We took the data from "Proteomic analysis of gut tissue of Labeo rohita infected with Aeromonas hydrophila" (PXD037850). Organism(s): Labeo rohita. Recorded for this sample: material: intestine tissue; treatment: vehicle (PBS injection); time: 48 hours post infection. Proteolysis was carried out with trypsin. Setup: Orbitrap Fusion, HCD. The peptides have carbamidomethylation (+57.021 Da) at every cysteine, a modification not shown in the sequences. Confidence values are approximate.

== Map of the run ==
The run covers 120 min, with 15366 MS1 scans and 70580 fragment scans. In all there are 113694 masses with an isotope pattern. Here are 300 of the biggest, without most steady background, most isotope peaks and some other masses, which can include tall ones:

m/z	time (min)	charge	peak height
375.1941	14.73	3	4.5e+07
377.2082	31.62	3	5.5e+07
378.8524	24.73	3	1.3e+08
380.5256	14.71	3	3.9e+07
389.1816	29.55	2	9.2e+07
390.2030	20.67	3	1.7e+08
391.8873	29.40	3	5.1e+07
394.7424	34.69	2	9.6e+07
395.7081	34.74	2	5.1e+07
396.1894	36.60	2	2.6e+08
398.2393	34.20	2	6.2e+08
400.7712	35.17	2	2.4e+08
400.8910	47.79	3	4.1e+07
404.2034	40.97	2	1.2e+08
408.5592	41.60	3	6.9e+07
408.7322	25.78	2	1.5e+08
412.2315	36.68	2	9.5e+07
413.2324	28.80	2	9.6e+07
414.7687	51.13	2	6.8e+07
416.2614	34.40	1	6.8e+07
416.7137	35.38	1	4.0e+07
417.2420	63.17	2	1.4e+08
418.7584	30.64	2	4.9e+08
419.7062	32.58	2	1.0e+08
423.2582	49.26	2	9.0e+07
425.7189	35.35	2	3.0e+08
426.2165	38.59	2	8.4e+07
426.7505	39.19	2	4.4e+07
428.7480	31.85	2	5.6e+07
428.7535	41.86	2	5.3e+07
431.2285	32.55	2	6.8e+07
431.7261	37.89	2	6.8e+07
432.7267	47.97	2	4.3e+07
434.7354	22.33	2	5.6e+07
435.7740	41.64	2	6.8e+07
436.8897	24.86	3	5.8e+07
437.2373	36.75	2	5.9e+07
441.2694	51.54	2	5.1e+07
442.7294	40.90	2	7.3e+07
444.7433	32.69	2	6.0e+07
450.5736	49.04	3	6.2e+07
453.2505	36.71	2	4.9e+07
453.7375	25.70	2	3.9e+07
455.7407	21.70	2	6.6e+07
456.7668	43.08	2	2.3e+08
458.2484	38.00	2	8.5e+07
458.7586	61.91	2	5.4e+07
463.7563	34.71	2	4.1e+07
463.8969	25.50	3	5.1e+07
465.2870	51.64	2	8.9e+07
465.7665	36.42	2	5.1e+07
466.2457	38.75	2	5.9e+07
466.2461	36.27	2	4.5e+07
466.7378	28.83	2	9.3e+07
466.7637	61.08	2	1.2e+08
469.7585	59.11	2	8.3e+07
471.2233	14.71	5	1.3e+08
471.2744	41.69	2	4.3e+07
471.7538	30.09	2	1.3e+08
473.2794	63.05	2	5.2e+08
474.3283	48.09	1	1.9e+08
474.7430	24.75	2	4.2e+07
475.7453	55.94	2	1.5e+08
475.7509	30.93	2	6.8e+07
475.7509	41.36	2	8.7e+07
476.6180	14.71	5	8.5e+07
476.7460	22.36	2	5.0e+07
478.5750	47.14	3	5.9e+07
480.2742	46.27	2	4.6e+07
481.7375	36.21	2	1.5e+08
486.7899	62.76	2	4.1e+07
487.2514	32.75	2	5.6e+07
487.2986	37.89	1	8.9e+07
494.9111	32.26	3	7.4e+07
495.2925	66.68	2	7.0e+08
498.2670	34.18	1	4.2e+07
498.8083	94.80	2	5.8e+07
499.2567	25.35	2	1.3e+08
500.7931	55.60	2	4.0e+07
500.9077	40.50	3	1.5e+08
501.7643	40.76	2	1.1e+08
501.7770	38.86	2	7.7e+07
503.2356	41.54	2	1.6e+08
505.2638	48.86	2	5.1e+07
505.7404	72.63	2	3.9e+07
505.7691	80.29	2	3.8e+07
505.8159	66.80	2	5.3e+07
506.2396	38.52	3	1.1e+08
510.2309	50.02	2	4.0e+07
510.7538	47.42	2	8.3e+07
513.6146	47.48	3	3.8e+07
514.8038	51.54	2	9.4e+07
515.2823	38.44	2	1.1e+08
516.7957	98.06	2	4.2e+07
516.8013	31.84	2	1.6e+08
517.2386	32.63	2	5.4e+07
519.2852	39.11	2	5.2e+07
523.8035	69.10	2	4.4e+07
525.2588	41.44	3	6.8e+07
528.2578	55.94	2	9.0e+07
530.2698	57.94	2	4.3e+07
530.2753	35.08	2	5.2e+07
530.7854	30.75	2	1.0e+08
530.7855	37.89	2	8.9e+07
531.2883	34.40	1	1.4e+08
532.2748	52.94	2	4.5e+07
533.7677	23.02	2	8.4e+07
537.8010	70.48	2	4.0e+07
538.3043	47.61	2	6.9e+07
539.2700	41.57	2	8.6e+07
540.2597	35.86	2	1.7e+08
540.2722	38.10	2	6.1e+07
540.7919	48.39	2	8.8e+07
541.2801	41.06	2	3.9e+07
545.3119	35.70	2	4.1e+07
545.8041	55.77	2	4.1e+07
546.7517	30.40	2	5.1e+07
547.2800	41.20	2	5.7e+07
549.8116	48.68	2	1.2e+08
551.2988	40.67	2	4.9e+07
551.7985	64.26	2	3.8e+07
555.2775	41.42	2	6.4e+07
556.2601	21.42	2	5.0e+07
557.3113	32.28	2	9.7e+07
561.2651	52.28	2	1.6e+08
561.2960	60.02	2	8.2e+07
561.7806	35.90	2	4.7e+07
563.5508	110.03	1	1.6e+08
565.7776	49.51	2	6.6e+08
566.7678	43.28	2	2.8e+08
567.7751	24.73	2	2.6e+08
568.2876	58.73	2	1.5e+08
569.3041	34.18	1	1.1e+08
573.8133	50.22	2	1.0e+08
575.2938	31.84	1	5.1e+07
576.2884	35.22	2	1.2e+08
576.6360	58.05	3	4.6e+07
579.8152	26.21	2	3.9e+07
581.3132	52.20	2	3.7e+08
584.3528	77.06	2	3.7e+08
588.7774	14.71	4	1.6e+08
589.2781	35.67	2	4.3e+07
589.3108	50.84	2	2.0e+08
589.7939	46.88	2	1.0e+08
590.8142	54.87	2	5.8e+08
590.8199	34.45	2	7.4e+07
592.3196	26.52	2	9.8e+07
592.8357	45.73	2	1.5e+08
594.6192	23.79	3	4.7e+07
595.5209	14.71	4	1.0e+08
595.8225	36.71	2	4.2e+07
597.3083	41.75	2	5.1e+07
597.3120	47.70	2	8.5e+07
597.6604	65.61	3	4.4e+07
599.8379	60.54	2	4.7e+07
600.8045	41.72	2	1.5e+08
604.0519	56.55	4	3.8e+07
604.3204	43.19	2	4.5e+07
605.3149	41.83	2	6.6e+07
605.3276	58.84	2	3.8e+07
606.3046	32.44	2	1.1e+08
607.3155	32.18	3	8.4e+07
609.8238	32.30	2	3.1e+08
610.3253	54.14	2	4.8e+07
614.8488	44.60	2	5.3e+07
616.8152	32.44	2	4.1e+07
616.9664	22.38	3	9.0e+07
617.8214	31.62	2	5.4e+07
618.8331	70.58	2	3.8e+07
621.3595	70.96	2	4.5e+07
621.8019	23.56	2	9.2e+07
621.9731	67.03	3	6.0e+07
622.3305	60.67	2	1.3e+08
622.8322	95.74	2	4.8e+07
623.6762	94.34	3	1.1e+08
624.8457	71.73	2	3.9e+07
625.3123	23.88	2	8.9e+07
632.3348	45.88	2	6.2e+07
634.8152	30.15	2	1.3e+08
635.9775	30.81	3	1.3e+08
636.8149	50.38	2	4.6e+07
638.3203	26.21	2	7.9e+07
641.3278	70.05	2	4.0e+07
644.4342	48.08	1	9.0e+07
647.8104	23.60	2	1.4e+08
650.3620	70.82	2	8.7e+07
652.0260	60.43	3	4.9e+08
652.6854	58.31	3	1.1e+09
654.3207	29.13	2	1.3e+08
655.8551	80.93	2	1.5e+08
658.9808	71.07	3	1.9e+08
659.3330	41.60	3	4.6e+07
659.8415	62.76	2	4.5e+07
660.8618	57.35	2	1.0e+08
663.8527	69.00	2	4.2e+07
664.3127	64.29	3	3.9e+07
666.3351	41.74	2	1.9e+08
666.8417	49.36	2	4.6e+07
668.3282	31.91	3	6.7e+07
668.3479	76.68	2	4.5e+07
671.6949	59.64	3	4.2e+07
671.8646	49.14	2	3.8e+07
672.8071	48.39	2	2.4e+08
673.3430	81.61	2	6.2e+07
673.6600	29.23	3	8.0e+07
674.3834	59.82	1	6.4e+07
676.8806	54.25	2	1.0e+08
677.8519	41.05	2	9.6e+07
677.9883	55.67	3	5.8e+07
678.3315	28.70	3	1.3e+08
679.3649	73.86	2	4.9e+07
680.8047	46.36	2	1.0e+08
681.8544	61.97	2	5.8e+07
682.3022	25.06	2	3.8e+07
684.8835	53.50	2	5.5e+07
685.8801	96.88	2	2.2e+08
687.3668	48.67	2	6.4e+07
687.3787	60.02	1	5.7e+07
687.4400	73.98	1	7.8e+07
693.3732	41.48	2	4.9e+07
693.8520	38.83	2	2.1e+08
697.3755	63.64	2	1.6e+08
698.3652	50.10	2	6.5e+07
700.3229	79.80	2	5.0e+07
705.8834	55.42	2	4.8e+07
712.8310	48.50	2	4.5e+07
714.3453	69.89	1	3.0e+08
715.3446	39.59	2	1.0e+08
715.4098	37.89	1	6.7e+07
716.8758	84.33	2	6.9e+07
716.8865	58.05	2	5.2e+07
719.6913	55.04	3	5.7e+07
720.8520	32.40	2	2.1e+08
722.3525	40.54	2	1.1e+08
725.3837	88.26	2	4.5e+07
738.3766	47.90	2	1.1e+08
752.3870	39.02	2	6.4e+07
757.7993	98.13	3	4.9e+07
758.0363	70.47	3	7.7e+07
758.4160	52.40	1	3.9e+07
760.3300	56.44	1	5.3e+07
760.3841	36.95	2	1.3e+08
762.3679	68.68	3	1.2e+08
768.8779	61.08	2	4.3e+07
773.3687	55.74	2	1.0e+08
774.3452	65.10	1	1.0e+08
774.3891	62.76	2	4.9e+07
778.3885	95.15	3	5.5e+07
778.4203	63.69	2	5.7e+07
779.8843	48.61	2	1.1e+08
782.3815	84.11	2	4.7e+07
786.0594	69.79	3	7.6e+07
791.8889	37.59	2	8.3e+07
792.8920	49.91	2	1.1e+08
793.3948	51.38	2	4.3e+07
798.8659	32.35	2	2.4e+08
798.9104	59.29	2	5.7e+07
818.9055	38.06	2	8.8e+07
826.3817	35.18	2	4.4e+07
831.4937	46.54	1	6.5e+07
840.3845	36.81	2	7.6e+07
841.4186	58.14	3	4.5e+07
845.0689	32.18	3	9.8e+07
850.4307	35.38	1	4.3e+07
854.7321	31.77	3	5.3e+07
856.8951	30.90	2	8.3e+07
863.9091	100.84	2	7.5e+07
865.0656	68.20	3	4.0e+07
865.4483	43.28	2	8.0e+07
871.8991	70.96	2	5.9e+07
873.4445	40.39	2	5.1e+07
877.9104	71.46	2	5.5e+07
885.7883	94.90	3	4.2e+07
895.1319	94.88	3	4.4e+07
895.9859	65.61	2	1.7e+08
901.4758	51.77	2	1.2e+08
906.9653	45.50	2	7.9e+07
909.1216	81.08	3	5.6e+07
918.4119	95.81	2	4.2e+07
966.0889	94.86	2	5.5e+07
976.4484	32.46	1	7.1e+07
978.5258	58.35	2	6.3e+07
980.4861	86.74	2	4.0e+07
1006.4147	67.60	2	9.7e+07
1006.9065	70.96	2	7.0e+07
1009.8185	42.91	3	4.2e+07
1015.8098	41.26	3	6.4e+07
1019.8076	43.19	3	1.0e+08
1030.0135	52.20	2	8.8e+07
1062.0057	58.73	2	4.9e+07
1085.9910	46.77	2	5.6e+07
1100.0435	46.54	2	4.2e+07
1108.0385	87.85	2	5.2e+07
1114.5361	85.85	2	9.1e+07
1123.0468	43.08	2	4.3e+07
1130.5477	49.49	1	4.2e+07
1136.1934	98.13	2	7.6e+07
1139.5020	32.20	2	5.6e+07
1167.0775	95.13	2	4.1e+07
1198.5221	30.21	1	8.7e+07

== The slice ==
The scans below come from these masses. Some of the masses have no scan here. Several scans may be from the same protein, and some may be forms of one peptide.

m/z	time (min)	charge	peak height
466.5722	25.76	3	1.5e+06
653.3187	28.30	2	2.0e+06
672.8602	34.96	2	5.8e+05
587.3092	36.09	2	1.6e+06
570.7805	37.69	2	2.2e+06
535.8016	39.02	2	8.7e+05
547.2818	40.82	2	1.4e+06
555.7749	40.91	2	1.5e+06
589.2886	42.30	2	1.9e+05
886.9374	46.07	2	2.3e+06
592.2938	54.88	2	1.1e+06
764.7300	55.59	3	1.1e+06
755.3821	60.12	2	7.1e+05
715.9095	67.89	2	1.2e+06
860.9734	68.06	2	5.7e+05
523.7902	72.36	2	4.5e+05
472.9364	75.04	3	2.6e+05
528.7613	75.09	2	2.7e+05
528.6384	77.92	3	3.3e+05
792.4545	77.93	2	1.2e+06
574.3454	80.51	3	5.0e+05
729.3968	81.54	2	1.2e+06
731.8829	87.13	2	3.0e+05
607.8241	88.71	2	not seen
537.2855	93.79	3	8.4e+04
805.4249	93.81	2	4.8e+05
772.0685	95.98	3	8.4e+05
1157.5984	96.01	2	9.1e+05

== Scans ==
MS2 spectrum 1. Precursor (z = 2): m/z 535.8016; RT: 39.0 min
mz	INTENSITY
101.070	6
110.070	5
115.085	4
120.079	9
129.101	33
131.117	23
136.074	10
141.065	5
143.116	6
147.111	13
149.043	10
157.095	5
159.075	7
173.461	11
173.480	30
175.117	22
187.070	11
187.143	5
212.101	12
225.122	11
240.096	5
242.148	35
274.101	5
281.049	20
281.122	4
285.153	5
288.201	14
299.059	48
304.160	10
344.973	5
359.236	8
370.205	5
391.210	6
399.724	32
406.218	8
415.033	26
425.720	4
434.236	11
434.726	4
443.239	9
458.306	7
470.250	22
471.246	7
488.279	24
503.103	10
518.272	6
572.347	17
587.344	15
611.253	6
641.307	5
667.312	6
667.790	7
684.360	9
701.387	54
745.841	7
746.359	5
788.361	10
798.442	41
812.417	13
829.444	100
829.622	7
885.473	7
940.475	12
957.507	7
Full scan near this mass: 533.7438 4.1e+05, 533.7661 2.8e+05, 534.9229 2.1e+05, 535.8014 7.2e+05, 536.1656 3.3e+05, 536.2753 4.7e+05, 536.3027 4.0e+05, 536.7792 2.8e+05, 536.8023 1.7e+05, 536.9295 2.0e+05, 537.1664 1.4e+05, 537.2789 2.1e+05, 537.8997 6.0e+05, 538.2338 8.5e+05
Labelled peaks: 101.070: imm. Q, 175.117: y1, 225.122: b2-NH3, 242.148: b2, 285.153: NGI internal, 288.201: y2, 370.205: b3, 406.218: y7-H2O++, 458.306: y4, 470.250: y8-H2O++, 572.347: y5, 684.360: y6-NH3, 701.387: y6, 812.417: y7-NH3, 829.444: y7, 940.475: y8-NH3, 957.507: y8
Peptide call: LQQENGILR 0.99
Source protein: Kinectin-like isoform X2 (ROHU_037299, A0A498LSE6)

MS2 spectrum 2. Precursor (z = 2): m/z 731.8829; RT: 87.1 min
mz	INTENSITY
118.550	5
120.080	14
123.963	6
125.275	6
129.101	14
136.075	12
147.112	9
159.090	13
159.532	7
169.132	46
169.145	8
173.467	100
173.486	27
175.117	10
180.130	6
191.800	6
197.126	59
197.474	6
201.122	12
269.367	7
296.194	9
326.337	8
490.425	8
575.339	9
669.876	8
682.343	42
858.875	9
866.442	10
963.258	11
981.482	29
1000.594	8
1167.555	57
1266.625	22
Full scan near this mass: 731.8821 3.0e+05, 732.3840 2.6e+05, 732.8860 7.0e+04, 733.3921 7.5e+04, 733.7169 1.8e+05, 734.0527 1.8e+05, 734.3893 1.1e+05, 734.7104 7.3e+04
Labelled peaks: 129.101: y1-H2O, 136.075: imm. Y, 147.112: y1, 159.090: imm. W, 169.132: a2, 197.126: b2, 296.194: b3, 575.339: y5, 682.343: y11++, 981.482: y8, 1167.555: y9, 1266.625: y10
Peptide call: VPVWDQYSDLLK 0.99
Source protein: Enoyl-CoA hydratase, mitochondrial (ROHU_019822, A0A498MUH8)

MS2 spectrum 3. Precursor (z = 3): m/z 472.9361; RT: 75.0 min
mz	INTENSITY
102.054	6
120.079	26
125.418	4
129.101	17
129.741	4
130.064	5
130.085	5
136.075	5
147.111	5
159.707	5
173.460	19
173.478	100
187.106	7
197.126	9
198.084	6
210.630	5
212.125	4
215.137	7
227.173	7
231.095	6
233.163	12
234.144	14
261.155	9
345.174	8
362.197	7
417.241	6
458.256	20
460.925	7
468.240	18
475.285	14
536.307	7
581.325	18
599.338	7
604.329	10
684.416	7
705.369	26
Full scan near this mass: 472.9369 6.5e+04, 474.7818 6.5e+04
Labelled peaks: 102.054: a1, 129.101: y1-H2O, 130.085: y1-NH3, 147.111: y1, 215.137: a2, 234.144: y2, 345.174: y3-NH3, 362.197: y3, 458.256: y4-NH3, 468.240: b4-H2O, 475.285: y4, 581.325: b5-H2O, 599.338: b5, 604.329: y5, 705.369: y6
Peptide call: ELKDLLTELQSK 0.99
Source protein: Kinectin-like isoform X2 (ROHU_037299, A0A498LSE6)

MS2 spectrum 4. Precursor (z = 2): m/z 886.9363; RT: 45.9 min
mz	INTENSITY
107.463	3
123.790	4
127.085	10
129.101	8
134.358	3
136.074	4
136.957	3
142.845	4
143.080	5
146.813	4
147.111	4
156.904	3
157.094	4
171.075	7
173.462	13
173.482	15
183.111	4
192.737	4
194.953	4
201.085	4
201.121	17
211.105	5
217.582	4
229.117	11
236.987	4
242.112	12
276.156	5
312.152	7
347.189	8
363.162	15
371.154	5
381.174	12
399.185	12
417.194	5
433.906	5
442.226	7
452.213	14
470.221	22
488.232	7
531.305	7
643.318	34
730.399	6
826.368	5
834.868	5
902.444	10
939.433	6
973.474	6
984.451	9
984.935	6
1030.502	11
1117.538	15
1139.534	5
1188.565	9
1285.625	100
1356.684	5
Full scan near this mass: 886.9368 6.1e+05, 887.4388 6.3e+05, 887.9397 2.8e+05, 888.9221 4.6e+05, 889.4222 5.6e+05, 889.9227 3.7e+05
Labelled peaks: 129.101: y1-H2O, 147.111: y1, 201.085: AE internal, 201.121: a2, 211.105: b2-H2O, 229.117: b2, 276.156: y2, 312.152: b3-H2O, 347.189: y3, 399.185: b4-H2O, 417.194: b4, 470.221: b5-H2O, 488.232: b5, 531.305: y5, 643.318: y14++, 730.399: y7, 902.444: y9, 973.474: y10, 1030.502: y11, 1117.538: y12, 1188.565: y13, 1285.625: y14, 1356.684: y15
Peptide call: EVTSAPASGAGDAQALAEK 0.99
Source protein: Kinectin-like isoform X2 (ROHU_037299, A0A498LSE6)

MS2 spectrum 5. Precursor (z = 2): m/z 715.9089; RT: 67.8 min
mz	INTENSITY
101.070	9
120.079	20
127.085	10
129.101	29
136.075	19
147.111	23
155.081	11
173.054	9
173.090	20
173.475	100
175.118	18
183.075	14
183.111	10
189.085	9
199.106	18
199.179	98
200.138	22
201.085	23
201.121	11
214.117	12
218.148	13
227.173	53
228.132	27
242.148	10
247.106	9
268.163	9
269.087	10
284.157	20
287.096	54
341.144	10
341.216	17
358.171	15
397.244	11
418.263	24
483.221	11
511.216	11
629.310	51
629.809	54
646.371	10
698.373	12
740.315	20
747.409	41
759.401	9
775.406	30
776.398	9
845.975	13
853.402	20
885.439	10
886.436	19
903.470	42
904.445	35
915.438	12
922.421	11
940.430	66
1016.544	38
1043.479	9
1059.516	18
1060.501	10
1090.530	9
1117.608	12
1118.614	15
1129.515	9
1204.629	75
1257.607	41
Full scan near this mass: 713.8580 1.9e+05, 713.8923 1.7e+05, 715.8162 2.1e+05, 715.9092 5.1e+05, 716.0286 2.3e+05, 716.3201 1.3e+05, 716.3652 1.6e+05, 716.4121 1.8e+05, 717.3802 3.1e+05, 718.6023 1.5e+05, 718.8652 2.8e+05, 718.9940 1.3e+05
Labelled peaks: 101.070: imm. Q, 129.101: y1-H2O, 147.111: y1, 199.179: a2, 200.138: y2-H2O, 201.121: y2-NH3, 218.148: y2, 227.173: b2, 397.244: b4-H2O, 418.263: y4, 646.371: y6, 775.406: y7, 886.436: y8-NH3, 903.470: y8, 1016.544: y9, 1117.608: y10, 1118.614: y10 iso1, 1204.629: y11
Peptide call: LLSTLQEEVSIAK 0.99
Source protein: Kinectin-like isoform X2 (ROHU_037299, A0A498LSE6)

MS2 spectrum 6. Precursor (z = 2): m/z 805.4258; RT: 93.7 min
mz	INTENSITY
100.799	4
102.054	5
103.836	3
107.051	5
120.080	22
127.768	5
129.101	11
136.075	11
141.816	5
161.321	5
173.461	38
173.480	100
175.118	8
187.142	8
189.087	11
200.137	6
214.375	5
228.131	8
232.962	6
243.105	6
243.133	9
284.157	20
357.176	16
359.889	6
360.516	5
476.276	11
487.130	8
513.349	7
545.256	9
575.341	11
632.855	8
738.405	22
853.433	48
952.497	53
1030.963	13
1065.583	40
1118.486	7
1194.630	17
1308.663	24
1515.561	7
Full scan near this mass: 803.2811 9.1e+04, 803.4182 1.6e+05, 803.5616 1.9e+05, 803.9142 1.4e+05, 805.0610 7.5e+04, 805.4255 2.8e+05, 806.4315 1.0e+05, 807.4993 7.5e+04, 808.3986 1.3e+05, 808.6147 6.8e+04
Labelled peaks: 102.054: imm. E, 136.075: imm. Y, 175.118: y1, 189.087: b2, 200.137: LN-CO internal, 228.131: LN internal, 243.133: EL internal, 284.157: b3-H2O, 357.176: LNE internal, 476.276: y4, 545.256: b5, 575.341: y5, 738.405: y6, 853.433: y7, 952.497: y8, 1065.583: y9, 1194.630: y10, 1308.663: y11
Peptide call: STLNELVDYVTLSR 0.99
Source protein: Serine/threonine protein phosphatase 2A regulatory subunit (H4Q32_014674, A0ABQ8LML6)

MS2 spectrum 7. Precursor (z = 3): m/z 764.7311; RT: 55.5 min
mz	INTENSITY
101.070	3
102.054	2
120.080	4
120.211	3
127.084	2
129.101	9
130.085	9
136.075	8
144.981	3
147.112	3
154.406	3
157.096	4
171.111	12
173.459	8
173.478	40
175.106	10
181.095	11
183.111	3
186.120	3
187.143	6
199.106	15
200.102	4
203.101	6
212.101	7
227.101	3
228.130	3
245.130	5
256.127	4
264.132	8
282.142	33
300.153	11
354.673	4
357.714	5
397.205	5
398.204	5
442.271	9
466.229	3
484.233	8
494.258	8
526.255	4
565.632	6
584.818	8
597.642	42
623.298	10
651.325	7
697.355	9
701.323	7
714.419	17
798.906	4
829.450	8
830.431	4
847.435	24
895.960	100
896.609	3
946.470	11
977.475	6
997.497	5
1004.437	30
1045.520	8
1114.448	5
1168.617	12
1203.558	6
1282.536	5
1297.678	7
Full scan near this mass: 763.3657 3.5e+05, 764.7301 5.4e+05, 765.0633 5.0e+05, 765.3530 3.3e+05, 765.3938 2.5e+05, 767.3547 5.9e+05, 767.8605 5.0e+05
Labelled peaks: 102.054: imm. E, 171.111: AV internal, 175.106: a2, 181.095: TP-H2O internal, 199.106: TP internal, 203.101: b2, 227.101: EP internal, 282.142: b3-H2O, 300.153: b3, 357.714: y7++, 397.205: PTTP internal, 442.271: y4, 484.233: b5-H2O, 494.258: PTTPP internal, 584.818: y11++, 623.298: PPALDE internal, 697.355: y20+++, 714.419: y7, 798.906: y15++, 829.450: y8, 847.435: y16++, 895.960: y17++, 946.470: y18++, 977.475: b10-H2O, 1045.520: y20++, 1168.617: y11, 1297.678: y12
Peptide call: TTPTTPPALDEPEIN[Deamidated]GSKPAVR 0.90
Source protein: Kinectin-like isoform X2 (ROHU_037299, A0A498LSE6)

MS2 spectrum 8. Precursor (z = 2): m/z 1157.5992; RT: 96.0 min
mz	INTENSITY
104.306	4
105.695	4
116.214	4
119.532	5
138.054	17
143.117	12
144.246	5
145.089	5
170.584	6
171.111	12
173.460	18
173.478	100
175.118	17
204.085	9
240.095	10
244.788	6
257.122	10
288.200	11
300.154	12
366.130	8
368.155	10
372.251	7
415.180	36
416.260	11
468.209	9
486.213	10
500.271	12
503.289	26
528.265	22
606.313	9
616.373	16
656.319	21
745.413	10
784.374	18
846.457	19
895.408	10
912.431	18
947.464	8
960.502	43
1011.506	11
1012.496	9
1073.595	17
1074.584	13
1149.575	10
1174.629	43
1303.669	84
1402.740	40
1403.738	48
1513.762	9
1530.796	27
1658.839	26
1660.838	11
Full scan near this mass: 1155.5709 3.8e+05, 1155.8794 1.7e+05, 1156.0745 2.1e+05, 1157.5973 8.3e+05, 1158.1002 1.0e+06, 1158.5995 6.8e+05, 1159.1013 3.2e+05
Labelled peaks: 143.117: a2, 171.111: b2, 175.118: y1, 257.122: QQ internal, 288.200: y2, 300.154: b3, 415.180: b4, 416.260: y3, 486.213: EDLQ internal, 503.289: y4, 528.265: b5, 616.373: y5, 656.319: b6, 745.413: y6, 784.374: b7, 846.457: y7, 895.408: b8-NH3, 912.431: b8, 960.502: y8, 1011.506: b9, 1073.595: y9, 1174.629: y10, 1303.669: y11, 1402.740: y12, 1403.738: y12 iso1, 1513.762: y13-NH3, 1530.796: y13, 1658.839: y14
Peptide call: AVEDLQQQVETLNTELSQLR 0.99
Source protein: Kinectin-like isoform X2 (ROHU_037299, A0A498LSE6)

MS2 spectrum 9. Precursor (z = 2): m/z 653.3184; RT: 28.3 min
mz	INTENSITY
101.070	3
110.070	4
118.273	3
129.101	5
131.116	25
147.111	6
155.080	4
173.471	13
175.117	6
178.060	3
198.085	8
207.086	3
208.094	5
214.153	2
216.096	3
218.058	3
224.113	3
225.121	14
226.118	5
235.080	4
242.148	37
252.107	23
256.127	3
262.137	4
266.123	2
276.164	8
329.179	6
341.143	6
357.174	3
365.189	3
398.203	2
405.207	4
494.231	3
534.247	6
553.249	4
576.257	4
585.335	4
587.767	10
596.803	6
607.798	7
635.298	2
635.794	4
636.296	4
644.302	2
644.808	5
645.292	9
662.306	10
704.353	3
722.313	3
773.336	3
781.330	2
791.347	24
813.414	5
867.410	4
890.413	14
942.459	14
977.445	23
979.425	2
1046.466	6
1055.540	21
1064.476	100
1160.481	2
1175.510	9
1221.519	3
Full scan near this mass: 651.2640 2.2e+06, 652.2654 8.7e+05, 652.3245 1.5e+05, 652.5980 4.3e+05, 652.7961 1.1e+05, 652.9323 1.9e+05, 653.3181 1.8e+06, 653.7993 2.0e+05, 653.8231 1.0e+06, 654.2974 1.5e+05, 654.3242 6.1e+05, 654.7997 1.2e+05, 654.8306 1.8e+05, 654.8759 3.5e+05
Labelled peaks: 101.070: imm. Q, 175.117: y1, 198.085: QS-H2O internal, 214.153: a2, 216.096: QS internal, 225.121: b2-NH3, 242.148: b2, 276.164: y2, 329.179: b3, 357.174: VEQ internal, 398.203: b4-H2O, 405.207: y3, 534.247: y4, 587.767: y10-H2O++, 644.302: p-H2O++, 662.306: y5, 773.336: y6-H2O, 791.347: y6, 890.413: y7, 977.445: y8, 1046.466: y9-H2O, 1064.476: y9, 1175.510: y10-NH3
Peptide call: LQSSVEQEETR 0.99
Source protein: Kinectin-like isoform X2 (ROHU_037299, A0A498LSE6)

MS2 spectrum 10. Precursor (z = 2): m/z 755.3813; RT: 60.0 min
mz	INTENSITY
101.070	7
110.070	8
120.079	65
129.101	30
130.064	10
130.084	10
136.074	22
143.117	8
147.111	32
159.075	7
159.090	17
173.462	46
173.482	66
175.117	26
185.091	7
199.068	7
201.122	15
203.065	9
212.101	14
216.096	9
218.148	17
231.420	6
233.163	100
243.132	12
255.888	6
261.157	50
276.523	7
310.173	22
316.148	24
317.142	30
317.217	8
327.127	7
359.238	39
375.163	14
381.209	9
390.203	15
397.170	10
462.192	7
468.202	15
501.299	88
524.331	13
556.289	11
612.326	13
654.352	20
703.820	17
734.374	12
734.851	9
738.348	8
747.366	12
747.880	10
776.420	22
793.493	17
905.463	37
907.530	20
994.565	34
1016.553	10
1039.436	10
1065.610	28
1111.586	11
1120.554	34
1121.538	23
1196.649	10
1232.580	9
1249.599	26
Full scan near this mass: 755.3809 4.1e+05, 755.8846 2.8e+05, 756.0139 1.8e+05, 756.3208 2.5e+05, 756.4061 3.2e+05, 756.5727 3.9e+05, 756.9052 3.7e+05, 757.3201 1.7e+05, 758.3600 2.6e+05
Labelled peaks: 101.070: imm. Q, 120.079: imm. F, 129.101: y1-H2O, 130.084: y1-NH3, 147.111: y1, 185.091: PS internal, 201.122: y2-NH3, 216.096: SQ internal, 218.148: y2, 233.163: a2, 243.132: LE internal, 261.157: b2, 317.217: y3, 390.203: b3, 501.299: y5, 612.326: y6-NH3, 776.420: y7, 905.463: y8, 1120.554: y10, 1232.580: y11-NH3, 1249.599: y11
Peptide call: FLESQEFQPSVAK 0.99
Source protein: Serine/threonine protein phosphatase 2A regulatory subunit (H4Q32_014674, A0ABQ8LML6)

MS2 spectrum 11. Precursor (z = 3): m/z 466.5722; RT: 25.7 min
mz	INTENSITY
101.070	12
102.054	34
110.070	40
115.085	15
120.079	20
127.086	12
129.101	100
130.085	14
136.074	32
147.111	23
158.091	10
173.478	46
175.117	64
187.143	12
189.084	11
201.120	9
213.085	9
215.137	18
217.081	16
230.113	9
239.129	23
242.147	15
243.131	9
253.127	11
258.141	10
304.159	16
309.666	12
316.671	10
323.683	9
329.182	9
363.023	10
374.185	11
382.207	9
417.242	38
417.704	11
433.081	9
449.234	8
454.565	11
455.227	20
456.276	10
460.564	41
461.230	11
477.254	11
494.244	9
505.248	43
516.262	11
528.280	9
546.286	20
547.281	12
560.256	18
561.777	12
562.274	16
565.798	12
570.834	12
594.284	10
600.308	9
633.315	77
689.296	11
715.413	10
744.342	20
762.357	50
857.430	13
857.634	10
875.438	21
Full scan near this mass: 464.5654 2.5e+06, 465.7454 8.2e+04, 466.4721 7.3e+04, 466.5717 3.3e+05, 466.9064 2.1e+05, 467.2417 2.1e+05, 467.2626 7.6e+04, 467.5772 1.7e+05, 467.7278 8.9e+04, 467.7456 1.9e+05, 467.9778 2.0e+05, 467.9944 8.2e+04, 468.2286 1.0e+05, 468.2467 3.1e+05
Labelled peaks: 101.070: imm. Q, 102.054: a1, 110.070: imm. H, 158.091: y1-NH3, 175.117: y1, 189.084: ES-CO internal, 215.137: LE-CO internal, 217.081: ES internal, 243.131: LE internal, 253.127: b4-H2O++, 258.141: b2, 304.159: y2, 309.666: b5-H2O++, 374.185: b6-H2O++, 417.242: y3, 417.704: b7-H2O++, 460.564: p-H2O+++, 505.248: b4-H2O, 546.286: y4, 561.777: y9-H2O++, 562.274: y9-H2O++ iso1, 633.315: y5, 744.342: y6-H2O, 762.357: y6, 857.430: y7-H2O, 875.438: y7
Peptide call: EKQHLESELER 0.99
Source protein: Kinectin-like isoform X2 (ROHU_037299, A0A498LSE6)

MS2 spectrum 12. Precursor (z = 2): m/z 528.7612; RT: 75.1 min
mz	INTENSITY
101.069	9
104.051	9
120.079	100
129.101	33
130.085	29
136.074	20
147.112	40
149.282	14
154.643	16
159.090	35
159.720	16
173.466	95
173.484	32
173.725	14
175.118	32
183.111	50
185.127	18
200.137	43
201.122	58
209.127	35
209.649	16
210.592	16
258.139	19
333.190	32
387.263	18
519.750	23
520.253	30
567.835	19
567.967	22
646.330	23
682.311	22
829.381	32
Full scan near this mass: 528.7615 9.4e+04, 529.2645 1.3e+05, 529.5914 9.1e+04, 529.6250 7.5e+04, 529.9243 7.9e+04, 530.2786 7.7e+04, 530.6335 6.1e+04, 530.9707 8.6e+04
Labelled peaks: none
Peptide call: none found

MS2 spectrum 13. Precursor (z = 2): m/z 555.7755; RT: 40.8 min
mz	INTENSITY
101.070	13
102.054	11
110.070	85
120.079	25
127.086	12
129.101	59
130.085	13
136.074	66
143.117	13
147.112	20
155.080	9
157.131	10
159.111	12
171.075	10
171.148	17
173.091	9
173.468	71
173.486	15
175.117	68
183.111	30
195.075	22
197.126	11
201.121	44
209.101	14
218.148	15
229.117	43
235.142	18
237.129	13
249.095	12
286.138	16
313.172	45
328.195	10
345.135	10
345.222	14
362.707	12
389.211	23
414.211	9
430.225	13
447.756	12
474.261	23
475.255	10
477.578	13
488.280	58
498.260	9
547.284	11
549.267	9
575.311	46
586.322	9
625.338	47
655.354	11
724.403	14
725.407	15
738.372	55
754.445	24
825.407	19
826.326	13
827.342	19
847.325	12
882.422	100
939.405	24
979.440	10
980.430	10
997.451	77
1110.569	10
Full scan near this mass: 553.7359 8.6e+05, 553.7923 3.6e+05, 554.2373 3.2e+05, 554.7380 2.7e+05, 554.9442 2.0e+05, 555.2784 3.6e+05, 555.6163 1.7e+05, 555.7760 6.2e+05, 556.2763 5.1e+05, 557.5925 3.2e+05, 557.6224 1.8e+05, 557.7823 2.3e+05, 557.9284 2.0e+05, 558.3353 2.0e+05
Labelled peaks: 102.054: imm. E, 136.074: imm. Y, 175.117: y1, 201.121: a2, 229.117: b2, 286.138: b3, 328.195: y3-NH3, 345.222: y3, 474.261: y4, 575.311: y5, 738.372: y6, 825.407: y7, 882.422: y8, 979.440: y9-H2O, 980.430: y9-NH3, 997.451: y9
Peptide call: LDGSYTEAVR 0.99
Source protein: Kinectin-like isoform X2 (ROHU_037299, A0A498LSE6)

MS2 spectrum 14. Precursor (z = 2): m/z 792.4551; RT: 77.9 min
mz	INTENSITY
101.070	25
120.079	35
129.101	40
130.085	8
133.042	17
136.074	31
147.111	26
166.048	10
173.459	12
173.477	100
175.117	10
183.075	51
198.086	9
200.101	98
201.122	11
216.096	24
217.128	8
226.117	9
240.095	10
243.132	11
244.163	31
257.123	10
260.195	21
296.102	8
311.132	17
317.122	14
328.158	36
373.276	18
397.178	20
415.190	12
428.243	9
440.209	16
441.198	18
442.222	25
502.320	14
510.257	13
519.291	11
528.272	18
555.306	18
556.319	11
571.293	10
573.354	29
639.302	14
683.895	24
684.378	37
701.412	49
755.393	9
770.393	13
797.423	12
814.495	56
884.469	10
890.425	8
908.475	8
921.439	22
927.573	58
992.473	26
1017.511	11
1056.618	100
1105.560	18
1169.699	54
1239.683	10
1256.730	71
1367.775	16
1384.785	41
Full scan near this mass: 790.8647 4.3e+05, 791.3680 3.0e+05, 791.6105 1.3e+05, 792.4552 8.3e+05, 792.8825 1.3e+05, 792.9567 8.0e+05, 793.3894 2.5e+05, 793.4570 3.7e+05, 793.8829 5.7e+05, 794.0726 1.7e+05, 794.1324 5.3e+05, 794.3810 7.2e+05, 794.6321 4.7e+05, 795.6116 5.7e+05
Labelled peaks: 101.070: imm. Q, 129.101: y1-H2O, 130.085: y1-NH3, 147.111: y1, 183.075: b2-NH3, 198.086: QS-H2O internal, 200.101: b2, 201.122: SL internal, 216.096: QS internal, 243.132: LE internal, 257.123: QQ internal, 260.195: y2, 311.132: b3-NH3, 328.158: b3, 373.276: y3, 397.178: b4-H2O, 415.190: b4, 442.222: IQAE internal, 502.320: y4, 510.257: b5-H2O, 528.272: b5, 573.354: y5, 639.302: b6-H2O, 683.895: y12-H2O++, 684.378: y6-NH3, 701.412: y6, 770.393: b7, 814.495: y7, 927.573: y8, 1056.618: y9, 1169.699: y10, 1256.730: y11, 1367.775: y12-NH3, 1384.785: y12
Peptide call: AQQSLELIQAEIIK 0.99
Source protein: Kinectin-like isoform X2 (ROHU_037299, A0A498LSE6)

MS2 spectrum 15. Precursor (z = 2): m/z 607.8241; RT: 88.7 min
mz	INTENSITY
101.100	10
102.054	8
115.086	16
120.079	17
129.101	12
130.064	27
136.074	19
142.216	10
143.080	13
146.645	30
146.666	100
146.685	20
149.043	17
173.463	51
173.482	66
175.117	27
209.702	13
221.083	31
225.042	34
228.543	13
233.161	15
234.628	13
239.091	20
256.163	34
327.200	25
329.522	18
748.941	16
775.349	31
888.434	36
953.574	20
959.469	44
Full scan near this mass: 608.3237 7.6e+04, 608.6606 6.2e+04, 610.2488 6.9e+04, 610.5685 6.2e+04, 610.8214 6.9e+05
Labelled peaks: 102.054: imm. E, 115.086: a1, 143.080: b1, 175.117: y1, 256.163: b2, 327.200: b3, 775.349: y6, 888.434: y7, 959.469: y8
Peptide call: [Carbamyl]-VIALEQEVDR 0.80
Source protein: Kinectin-like isoform X2 (ROHU_037299, A0A498LSE6), if the peptide is right

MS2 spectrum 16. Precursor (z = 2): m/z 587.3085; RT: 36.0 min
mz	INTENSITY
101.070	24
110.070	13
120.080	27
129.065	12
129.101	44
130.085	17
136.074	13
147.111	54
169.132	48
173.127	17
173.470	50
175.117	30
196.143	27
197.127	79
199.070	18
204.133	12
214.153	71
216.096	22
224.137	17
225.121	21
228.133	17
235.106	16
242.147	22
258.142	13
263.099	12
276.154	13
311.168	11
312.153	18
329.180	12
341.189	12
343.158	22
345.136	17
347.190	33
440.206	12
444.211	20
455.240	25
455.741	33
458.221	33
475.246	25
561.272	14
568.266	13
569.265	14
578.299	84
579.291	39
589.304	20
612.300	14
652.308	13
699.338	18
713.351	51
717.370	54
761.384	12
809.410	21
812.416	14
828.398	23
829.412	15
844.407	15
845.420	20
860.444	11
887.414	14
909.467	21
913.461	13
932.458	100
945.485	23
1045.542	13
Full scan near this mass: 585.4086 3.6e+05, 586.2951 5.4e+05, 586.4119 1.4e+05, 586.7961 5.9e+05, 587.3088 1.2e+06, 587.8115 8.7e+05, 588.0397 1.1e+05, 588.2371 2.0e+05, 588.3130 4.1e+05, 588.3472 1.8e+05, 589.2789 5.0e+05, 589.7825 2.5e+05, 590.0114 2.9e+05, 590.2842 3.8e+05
Labelled peaks: 101.070: a1, 129.101: y1-H2O, 130.085: y1-NH3, 147.111: y1, 214.153: a2, 216.096: SQ internal, 224.137: b2-H2O, 225.121: b2-NH3, 242.147: b2, 258.142: y2-H2O, 276.154: y2, 311.168: b3-H2O, 312.153: b3-NH3, 329.180: b3, 345.136: SQE internal, 347.190: y3, 440.206: b4-NH3, 458.221: y4-NH3, 475.246: y4, 568.266: b5-H2O, 578.299: p-H2O++, 717.370: y6, 809.410: b7-H2O, 828.398: y7-NH3, 845.420: y7, 932.458: y8, 1045.542: y9
Peptide call: QLSQELQAEK 0.99
Source protein: Kinectin-like isoform X2 (ROHU_037299, A0A498LSE6)

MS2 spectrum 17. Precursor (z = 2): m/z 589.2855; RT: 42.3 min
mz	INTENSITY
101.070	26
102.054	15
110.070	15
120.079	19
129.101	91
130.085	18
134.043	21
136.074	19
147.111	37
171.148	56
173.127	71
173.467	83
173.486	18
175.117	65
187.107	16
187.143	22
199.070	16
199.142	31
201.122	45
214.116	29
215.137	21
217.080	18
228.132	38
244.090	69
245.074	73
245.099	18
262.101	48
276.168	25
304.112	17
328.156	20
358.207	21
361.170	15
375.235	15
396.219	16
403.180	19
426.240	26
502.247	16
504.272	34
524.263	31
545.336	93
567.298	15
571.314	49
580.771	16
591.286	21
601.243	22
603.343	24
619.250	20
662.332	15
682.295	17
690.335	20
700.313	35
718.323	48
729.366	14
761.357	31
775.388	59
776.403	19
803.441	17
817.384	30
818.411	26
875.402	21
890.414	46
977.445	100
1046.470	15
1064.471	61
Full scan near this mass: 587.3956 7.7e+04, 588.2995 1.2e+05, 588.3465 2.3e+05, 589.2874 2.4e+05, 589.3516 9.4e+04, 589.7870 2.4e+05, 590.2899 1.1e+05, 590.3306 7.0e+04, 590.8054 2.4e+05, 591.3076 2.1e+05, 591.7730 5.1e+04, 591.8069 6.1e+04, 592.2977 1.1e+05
Labelled peaks: 102.054: imm. E, 173.127: a2, 175.117: y1, 201.122: b2, 358.207: y3-NH3, 375.235: y3, 403.180: b4, 504.272: y4, 580.771: p-NH3++, 603.343: y5, 775.388: y7, 890.414: y8, 977.445: y9, 1046.470: y10-H2O, 1064.471: y10
Peptide call: LSSDGDVESLR 0.90
Source protein: Kinectin-like isoform X2 (ROHU_037299, A0A498LSE6)

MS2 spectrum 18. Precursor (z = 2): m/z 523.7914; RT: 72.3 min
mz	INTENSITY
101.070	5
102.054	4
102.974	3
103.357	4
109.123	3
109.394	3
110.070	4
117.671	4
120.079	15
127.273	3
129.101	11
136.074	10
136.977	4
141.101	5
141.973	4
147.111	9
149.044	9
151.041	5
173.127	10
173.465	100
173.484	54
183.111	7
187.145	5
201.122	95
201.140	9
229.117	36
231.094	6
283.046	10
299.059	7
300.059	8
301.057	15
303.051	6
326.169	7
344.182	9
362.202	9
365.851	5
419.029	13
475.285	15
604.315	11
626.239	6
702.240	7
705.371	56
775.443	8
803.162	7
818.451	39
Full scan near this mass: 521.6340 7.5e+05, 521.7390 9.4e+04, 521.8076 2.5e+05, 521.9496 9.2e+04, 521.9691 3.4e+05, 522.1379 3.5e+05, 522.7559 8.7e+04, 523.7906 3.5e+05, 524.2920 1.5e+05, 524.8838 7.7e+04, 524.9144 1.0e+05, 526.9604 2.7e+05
Relative to scan 3, this peptide measures about 370.22 Da lighter. Shared peaks include scan 3's y1, y3, y4, y5 and y6. Moved by the same mass: that scan's b5 to 229.117 (b2 here).
Labelled peaks: 101.070: imm. Q, 102.054: imm. E, 129.101: y1-H2O, 147.111: y1, 201.122: a2, 229.117: b2, 231.094: TE internal, 344.182: y6-H2O++, 362.202: y3, 475.285: y4, 604.315: y5, 705.371: y6, 818.451: y7
Peptide call: DLLTELQSK 0.98
Source protein: Kinectin-like isoform X2 (ROHU_037299, A0A498LSE6)

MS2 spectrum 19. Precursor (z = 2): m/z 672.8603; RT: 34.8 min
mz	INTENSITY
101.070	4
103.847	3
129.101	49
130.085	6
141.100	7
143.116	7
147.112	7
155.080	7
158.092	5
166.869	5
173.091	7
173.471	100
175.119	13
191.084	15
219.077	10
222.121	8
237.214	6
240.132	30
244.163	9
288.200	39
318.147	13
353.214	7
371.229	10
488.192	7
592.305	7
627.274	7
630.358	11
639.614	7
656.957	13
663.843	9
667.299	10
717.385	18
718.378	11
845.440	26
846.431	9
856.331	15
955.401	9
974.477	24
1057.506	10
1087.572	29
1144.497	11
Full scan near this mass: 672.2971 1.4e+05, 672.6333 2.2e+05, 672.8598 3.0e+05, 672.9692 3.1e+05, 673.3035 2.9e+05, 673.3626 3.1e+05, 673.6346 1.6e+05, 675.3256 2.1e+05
Labelled peaks: 101.070: imm. Q, 158.092: y1-NH3, 175.119: y1, 240.132: b2-H2O, 288.200: y2, 353.214: b3-H2O, 371.229: b3, 630.358: y5, 663.843: p-H2O++, 717.385: y6, 845.440: y7, 974.477: y8, 1057.506: b9, 1087.572: y9
Peptide call: EKLEQSQVDLR 0.99
Source protein: Kinectin-like isoform X2 (ROHU_037299, A0A498LSE6)

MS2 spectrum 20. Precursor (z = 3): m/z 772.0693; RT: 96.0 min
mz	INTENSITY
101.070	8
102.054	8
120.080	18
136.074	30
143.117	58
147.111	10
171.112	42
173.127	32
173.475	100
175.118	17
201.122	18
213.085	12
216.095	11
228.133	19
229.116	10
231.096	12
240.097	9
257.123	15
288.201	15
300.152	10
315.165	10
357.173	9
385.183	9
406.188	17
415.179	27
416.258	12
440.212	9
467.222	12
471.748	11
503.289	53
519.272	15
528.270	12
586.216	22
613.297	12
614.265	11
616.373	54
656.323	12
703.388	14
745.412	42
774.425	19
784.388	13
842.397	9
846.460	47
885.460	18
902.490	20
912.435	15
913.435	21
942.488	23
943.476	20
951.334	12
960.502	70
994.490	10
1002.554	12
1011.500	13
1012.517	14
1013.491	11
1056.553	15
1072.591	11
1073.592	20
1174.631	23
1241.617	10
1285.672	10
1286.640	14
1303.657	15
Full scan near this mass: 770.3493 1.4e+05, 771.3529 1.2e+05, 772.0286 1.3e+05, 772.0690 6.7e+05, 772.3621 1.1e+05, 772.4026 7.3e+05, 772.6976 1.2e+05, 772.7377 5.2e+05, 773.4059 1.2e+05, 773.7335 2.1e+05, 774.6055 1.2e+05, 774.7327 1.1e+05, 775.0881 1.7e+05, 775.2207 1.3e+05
Same neutral mass as scan 8, at another charge and at about the same time. Shared peaks include scan 8's y3, y4, y5, y6, y7, y8, y9 and y10.
Labelled peaks: 101.070: imm. Q, 102.054: imm. E, 143.117: a2, 171.112: b2, 173.127: LS-CO internal, 175.118: y1, 201.122: LS internal, 213.085: ET-H2O internal, 216.095: NT internal, 228.133: QV internal, 229.116: VE internal, 231.096: ET internal, 257.123: QQ internal, 288.201: y2, 300.152: b3, 357.173: DLQ internal, 385.183: QQQ internal, 415.179: b4, 416.258: y3, 471.748: y8-H2O++, 503.289: y4, 616.373: y5, 656.323: b6, 745.412: y6, 846.460: y7, 912.435: b8, 942.488: y8-H2O, 943.476: y8-NH3, 960.502: y8, 1011.500: b9, 1056.553: y9-NH3, 1073.592: y9, 1174.631: y10, 1285.672: y11-H2O, 1286.640: y11-NH3
Peptide call: AVEDLQQQVETLNTELSQLR 0.99
Source protein: Kinectin-like isoform X2 (ROHU_037299, A0A498LSE6)

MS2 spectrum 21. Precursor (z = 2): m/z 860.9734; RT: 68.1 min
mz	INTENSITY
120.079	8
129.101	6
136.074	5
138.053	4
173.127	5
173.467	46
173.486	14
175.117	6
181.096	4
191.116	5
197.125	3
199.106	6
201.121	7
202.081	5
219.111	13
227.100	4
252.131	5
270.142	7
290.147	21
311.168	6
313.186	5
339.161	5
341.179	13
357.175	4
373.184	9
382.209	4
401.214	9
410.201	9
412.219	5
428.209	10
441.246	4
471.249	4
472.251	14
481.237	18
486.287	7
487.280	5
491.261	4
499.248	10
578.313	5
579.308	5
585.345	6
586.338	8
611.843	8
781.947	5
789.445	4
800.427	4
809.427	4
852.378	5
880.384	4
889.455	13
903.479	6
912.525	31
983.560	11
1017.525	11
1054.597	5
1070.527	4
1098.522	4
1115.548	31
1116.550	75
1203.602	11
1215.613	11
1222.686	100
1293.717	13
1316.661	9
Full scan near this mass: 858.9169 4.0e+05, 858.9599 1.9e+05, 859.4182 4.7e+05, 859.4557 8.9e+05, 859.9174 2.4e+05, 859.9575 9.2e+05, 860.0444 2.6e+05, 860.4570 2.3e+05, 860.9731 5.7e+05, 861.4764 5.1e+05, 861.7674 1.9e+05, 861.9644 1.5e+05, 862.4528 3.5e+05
Labelled peaks: 175.117: y1, 252.131: PTA-H2O internal, 270.142: PTA internal, 311.168: AAPA internal, 339.161: b4-H2O, 341.179: PTAA internal, 357.175: b4, 410.201: b5-H2O, 428.209: b5, 471.249: a6, 481.237: b6-H2O, 499.248: b6, 611.843: y12++, 781.947: y16++, 912.525: y8, 983.560: y9, 1054.597: y10, 1222.686: y12, 1293.717: y13
Peptide call: ASPTAAPAAAPMVVPLTR 0.90
Source protein: Kinectin-like isoform X2 (ROHU_037299, A0A498LSE6)
Probably mixed in: FAALTVPEPVDTQTTK (2+, m/z 859.46): 219.111: b2, 290.147: b3, 578.313: y5, 889.455: y8, 1115.548: y10

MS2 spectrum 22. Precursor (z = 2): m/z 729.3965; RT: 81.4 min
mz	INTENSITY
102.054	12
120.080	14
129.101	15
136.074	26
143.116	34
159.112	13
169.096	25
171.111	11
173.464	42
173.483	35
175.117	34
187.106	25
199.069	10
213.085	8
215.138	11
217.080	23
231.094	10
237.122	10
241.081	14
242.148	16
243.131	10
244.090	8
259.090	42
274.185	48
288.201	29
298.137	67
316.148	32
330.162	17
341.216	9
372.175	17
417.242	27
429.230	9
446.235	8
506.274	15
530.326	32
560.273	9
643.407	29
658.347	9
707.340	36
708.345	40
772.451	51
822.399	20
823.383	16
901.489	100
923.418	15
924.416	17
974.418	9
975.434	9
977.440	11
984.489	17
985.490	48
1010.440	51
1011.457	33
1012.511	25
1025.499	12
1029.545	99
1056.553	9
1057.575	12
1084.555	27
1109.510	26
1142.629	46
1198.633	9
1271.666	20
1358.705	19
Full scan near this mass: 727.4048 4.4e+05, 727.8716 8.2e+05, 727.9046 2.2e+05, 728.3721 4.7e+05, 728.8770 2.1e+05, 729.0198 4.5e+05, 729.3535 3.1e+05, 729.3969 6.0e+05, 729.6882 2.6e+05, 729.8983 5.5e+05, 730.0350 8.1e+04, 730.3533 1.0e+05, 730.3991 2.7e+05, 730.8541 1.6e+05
Labelled peaks: 102.054: imm. E, 159.112: a2, 169.096: b2-H2O, 175.117: y1, 187.106: b2, 199.069: SE-H2O internal, 215.138: EL-CO internal, 217.080: SE internal, 231.094: EE-CO internal, 241.081: EE-H2O internal, 242.148: LQ internal, 243.131: EL internal, 259.090: EE internal, 288.201: y2, 298.137: b3-H2O, 316.148: b3, 330.162: SEL internal, 372.175: EEL internal, 417.242: y3, 429.230: b4, 506.274: y8-H2O++, 530.326: y4, 643.407: y5, 772.451: y6, 901.489: y7, 1029.545: y8, 1142.629: y9, 1271.666: y10, 1358.705: y11
Peptide call: VSELQEELLELR 0.99
Source protein: Kinectin-like isoform X2 (ROHU_037299, A0A498LSE6)
Probably mixed in: GILGYTEDQVVSTDFNGDVR (3+, m/z 729.02): 171.111: b2, 274.185: y2, 341.216: b4, 446.235: y4, 560.273: y5, 707.340: y6, 923.418: y8, 1010.440: y9, 1109.510: y10

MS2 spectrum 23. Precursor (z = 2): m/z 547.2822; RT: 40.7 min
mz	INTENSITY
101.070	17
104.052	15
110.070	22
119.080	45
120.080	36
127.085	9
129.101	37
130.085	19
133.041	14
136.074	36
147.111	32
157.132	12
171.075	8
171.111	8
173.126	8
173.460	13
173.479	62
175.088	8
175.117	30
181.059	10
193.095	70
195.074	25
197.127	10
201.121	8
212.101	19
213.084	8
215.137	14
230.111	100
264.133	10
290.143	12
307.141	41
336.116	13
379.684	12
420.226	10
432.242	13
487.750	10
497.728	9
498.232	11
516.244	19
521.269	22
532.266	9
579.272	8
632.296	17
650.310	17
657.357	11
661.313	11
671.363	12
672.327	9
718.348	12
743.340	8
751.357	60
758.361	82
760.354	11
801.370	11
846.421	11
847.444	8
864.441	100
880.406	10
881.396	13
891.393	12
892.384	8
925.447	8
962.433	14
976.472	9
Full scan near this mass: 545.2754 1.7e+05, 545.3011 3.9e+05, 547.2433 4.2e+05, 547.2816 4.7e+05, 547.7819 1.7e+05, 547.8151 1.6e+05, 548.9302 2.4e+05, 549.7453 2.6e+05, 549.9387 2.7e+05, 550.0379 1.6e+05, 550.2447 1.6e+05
Labelled peaks: 101.070: imm. Q, 129.101: y1-H2O, 130.085: y1-NH3, 133.041: imm. C(cam), 147.111: y1, 212.101: b2-H2O, 213.084: b2-NH3, 230.111: b2, 307.141: y2, 420.226: y3, 487.750: y8-H2O++, 521.269: y4, 632.296: y5-H2O, 650.310: y5, 751.357: y6, 864.441: y7
Peptide call: TQLTETLCK 0.99
Source protein: Kinectin-like isoform X2 (ROHU_037299, A0A498LSE6)

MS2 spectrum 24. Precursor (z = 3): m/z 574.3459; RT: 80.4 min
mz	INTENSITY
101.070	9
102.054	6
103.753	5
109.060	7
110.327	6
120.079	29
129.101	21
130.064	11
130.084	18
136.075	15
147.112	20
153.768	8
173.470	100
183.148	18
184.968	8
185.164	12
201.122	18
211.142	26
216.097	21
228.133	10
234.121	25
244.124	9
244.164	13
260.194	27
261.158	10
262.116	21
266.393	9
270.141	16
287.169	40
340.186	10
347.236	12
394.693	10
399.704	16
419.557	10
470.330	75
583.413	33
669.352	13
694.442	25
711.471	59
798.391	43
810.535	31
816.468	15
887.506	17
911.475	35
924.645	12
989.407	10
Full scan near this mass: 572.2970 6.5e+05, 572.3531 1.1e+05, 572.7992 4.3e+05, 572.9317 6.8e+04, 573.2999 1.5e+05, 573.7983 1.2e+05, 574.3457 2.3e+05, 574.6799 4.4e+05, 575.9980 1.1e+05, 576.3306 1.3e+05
Labelled peaks: 101.070: imm. Q, 102.054: imm. E, 129.101: y1-H2O, 130.084: y1-NH3, 147.112: y1, 183.148: PI-CO internal, 211.142: PI internal, 216.097: b2, 228.133: VQ internal, 260.194: y2, 340.186: PIE internal, 399.704: b7++, 470.330: y4, 583.413: y5, 669.352: b6, 694.442: y6-NH3, 711.471: y6, 798.391: b7, 810.535: y7, 911.475: b8
Peptide call: SQDKPIELVQLPLLK 0.99
Source protein: Serine/threonine protein phosphatase 2A regulatory subunit (H4Q32_014674, A0ABQ8LML6)

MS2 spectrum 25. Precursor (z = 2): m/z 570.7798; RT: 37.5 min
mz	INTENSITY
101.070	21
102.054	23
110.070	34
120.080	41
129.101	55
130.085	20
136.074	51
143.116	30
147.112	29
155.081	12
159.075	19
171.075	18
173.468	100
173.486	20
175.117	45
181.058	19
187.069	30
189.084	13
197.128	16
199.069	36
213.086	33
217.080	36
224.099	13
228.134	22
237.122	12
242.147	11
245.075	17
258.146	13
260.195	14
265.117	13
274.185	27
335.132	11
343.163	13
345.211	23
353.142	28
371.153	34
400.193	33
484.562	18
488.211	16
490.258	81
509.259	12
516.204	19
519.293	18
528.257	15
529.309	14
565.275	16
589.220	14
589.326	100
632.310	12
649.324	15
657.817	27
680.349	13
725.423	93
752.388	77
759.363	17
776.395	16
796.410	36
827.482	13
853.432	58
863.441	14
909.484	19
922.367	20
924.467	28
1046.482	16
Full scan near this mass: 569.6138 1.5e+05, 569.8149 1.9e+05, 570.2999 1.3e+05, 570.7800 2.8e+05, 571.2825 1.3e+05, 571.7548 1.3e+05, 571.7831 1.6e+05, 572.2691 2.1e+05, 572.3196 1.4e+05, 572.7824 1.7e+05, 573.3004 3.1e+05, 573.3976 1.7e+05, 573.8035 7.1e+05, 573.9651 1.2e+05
Labelled peaks: 102.054: a1, 136.074: imm. Y, 175.117: y1, 189.084: a2, 199.069: b2-H2O, 217.080: b2, 274.185: y2, 371.153: b4-H2O, 490.258: y4, 589.326: y5, 752.388: y6, 853.432: y7, 924.467: y8
Peptide call: ESATYVSEVR 0.99
Source protein: Kinectin-like isoform X2 (ROHU_037299, A0A498LSE6)

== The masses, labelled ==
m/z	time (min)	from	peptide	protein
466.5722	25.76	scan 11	EKQHLESELER	Kinectin-like isoform X2 (A0A498LSE6)
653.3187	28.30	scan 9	LQSSVEQEETR	Kinectin-like isoform X2 (A0A498LSE6)
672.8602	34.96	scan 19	EKLEQSQVDLR	Kinectin-like isoform X2 (A0A498LSE6)
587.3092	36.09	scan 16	QLSQELQAEK	Kinectin-like isoform X2 (A0A498LSE6)
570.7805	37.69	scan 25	ESATYVSEVR	Kinectin-like isoform X2 (A0A498LSE6)
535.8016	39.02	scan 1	LQQENGILR	Kinectin-like isoform X2 (A0A498LSE6)
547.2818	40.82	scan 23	TQLTETLCK	Kinectin-like isoform X2 (A0A498LSE6)
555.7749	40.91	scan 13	LDGSYTEAVR	Kinectin-like isoform X2 (A0A498LSE6)
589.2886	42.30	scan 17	LSSDGDVESLR	Kinectin-like isoform X2 (A0A498LSE6)
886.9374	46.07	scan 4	EVTSAPASGAGDAQALAEK	Kinectin-like isoform X2 (A0A498LSE6)
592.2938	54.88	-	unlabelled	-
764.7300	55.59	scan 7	TTPTTPPALDEPEIN[Deamidated]GSKPAVR	Kinectin-like isoform X2 (A0A498LSE6)
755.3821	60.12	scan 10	FLESQEFQPSVAK	Serine/threonine protein phosphatase 2A regulatory subunit (A0ABQ8LML6)
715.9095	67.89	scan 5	LLSTLQEEVSIAK	Kinectin-like isoform X2 (A0A498LSE6)
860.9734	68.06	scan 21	ASPTAAPAAAPMVVPLTR	Kinectin-like isoform X2 (A0A498LSE6)
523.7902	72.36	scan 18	DLLTELQSK	Kinectin-like isoform X2 (A0A498LSE6)
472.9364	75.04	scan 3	ELKDLLTELQSK	Kinectin-like isoform X2 (A0A498LSE6)
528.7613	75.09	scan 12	unlabelled	-
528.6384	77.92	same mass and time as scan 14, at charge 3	AQQSLELIQAEIIK	Kinectin-like isoform X2 (A0A498LSE6)
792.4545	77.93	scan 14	AQQSLELIQAEIIK	Kinectin-like isoform X2 (A0A498LSE6)
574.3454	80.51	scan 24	SQDKPIELVQLPLLK	Serine/threonine protein phosphatase 2A regulatory subunit (A0ABQ8LML6)
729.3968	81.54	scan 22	VSELQEELLELR	Kinectin-like isoform X2 (A0A498LSE6)
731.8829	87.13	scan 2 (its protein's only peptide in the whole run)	VPVWDQYSDLLK	Enoyl-CoA hydratase, mitochondrial (A0A498MUH8) (rests on one peptide)
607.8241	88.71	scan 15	[Carbamyl]-VIALEQEVDR (uncertain)	Kinectin-like isoform X2 (A0A498LSE6), if the peptide is right
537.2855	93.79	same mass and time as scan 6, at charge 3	STLNELVDYVTLSR	Serine/threonine protein phosphatase 2A regulatory subunit (A0ABQ8LML6)
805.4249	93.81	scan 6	STLNELVDYVTLSR	Serine/threonine protein phosphatase 2A regulatory subunit (A0ABQ8LML6)
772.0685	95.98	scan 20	AVEDLQQQVETLNTELSQLR	Kinectin-like isoform X2 (A0A498LSE6)
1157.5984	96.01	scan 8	AVEDLQQQVETLNTELSQLR	Kinectin-like isoform X2 (A0A498LSE6)

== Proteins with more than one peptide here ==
- Scans 1, 3, 4, 5, 7, 8, 9, 11, 13, 14, 16, 17, 18, 19, 20, 21, 22, 23 and 25: 18 peptides of Kinectin-like isoform X2 (ROHU_037299, A0A498LSE6). These scans cover residues 138-177, 341-353, 358-367, 417-425, 781-800, 865-876, 937-955, 987-997, 1000-1010, 1026-1036, 1038-1048, 1052-1083, 1093-1101 and 1119-1132 of its 1653 residues. Scan 15 may belong here too.
- Scans 6, 10 and 24: 3 peptides of Serine/threonine protein phosphatase 2A regulatory subunit (H4Q32_014674, A0ABQ8LML6). These scans cover residues 114-128, 167-180 and 237-249 of its 544 residues.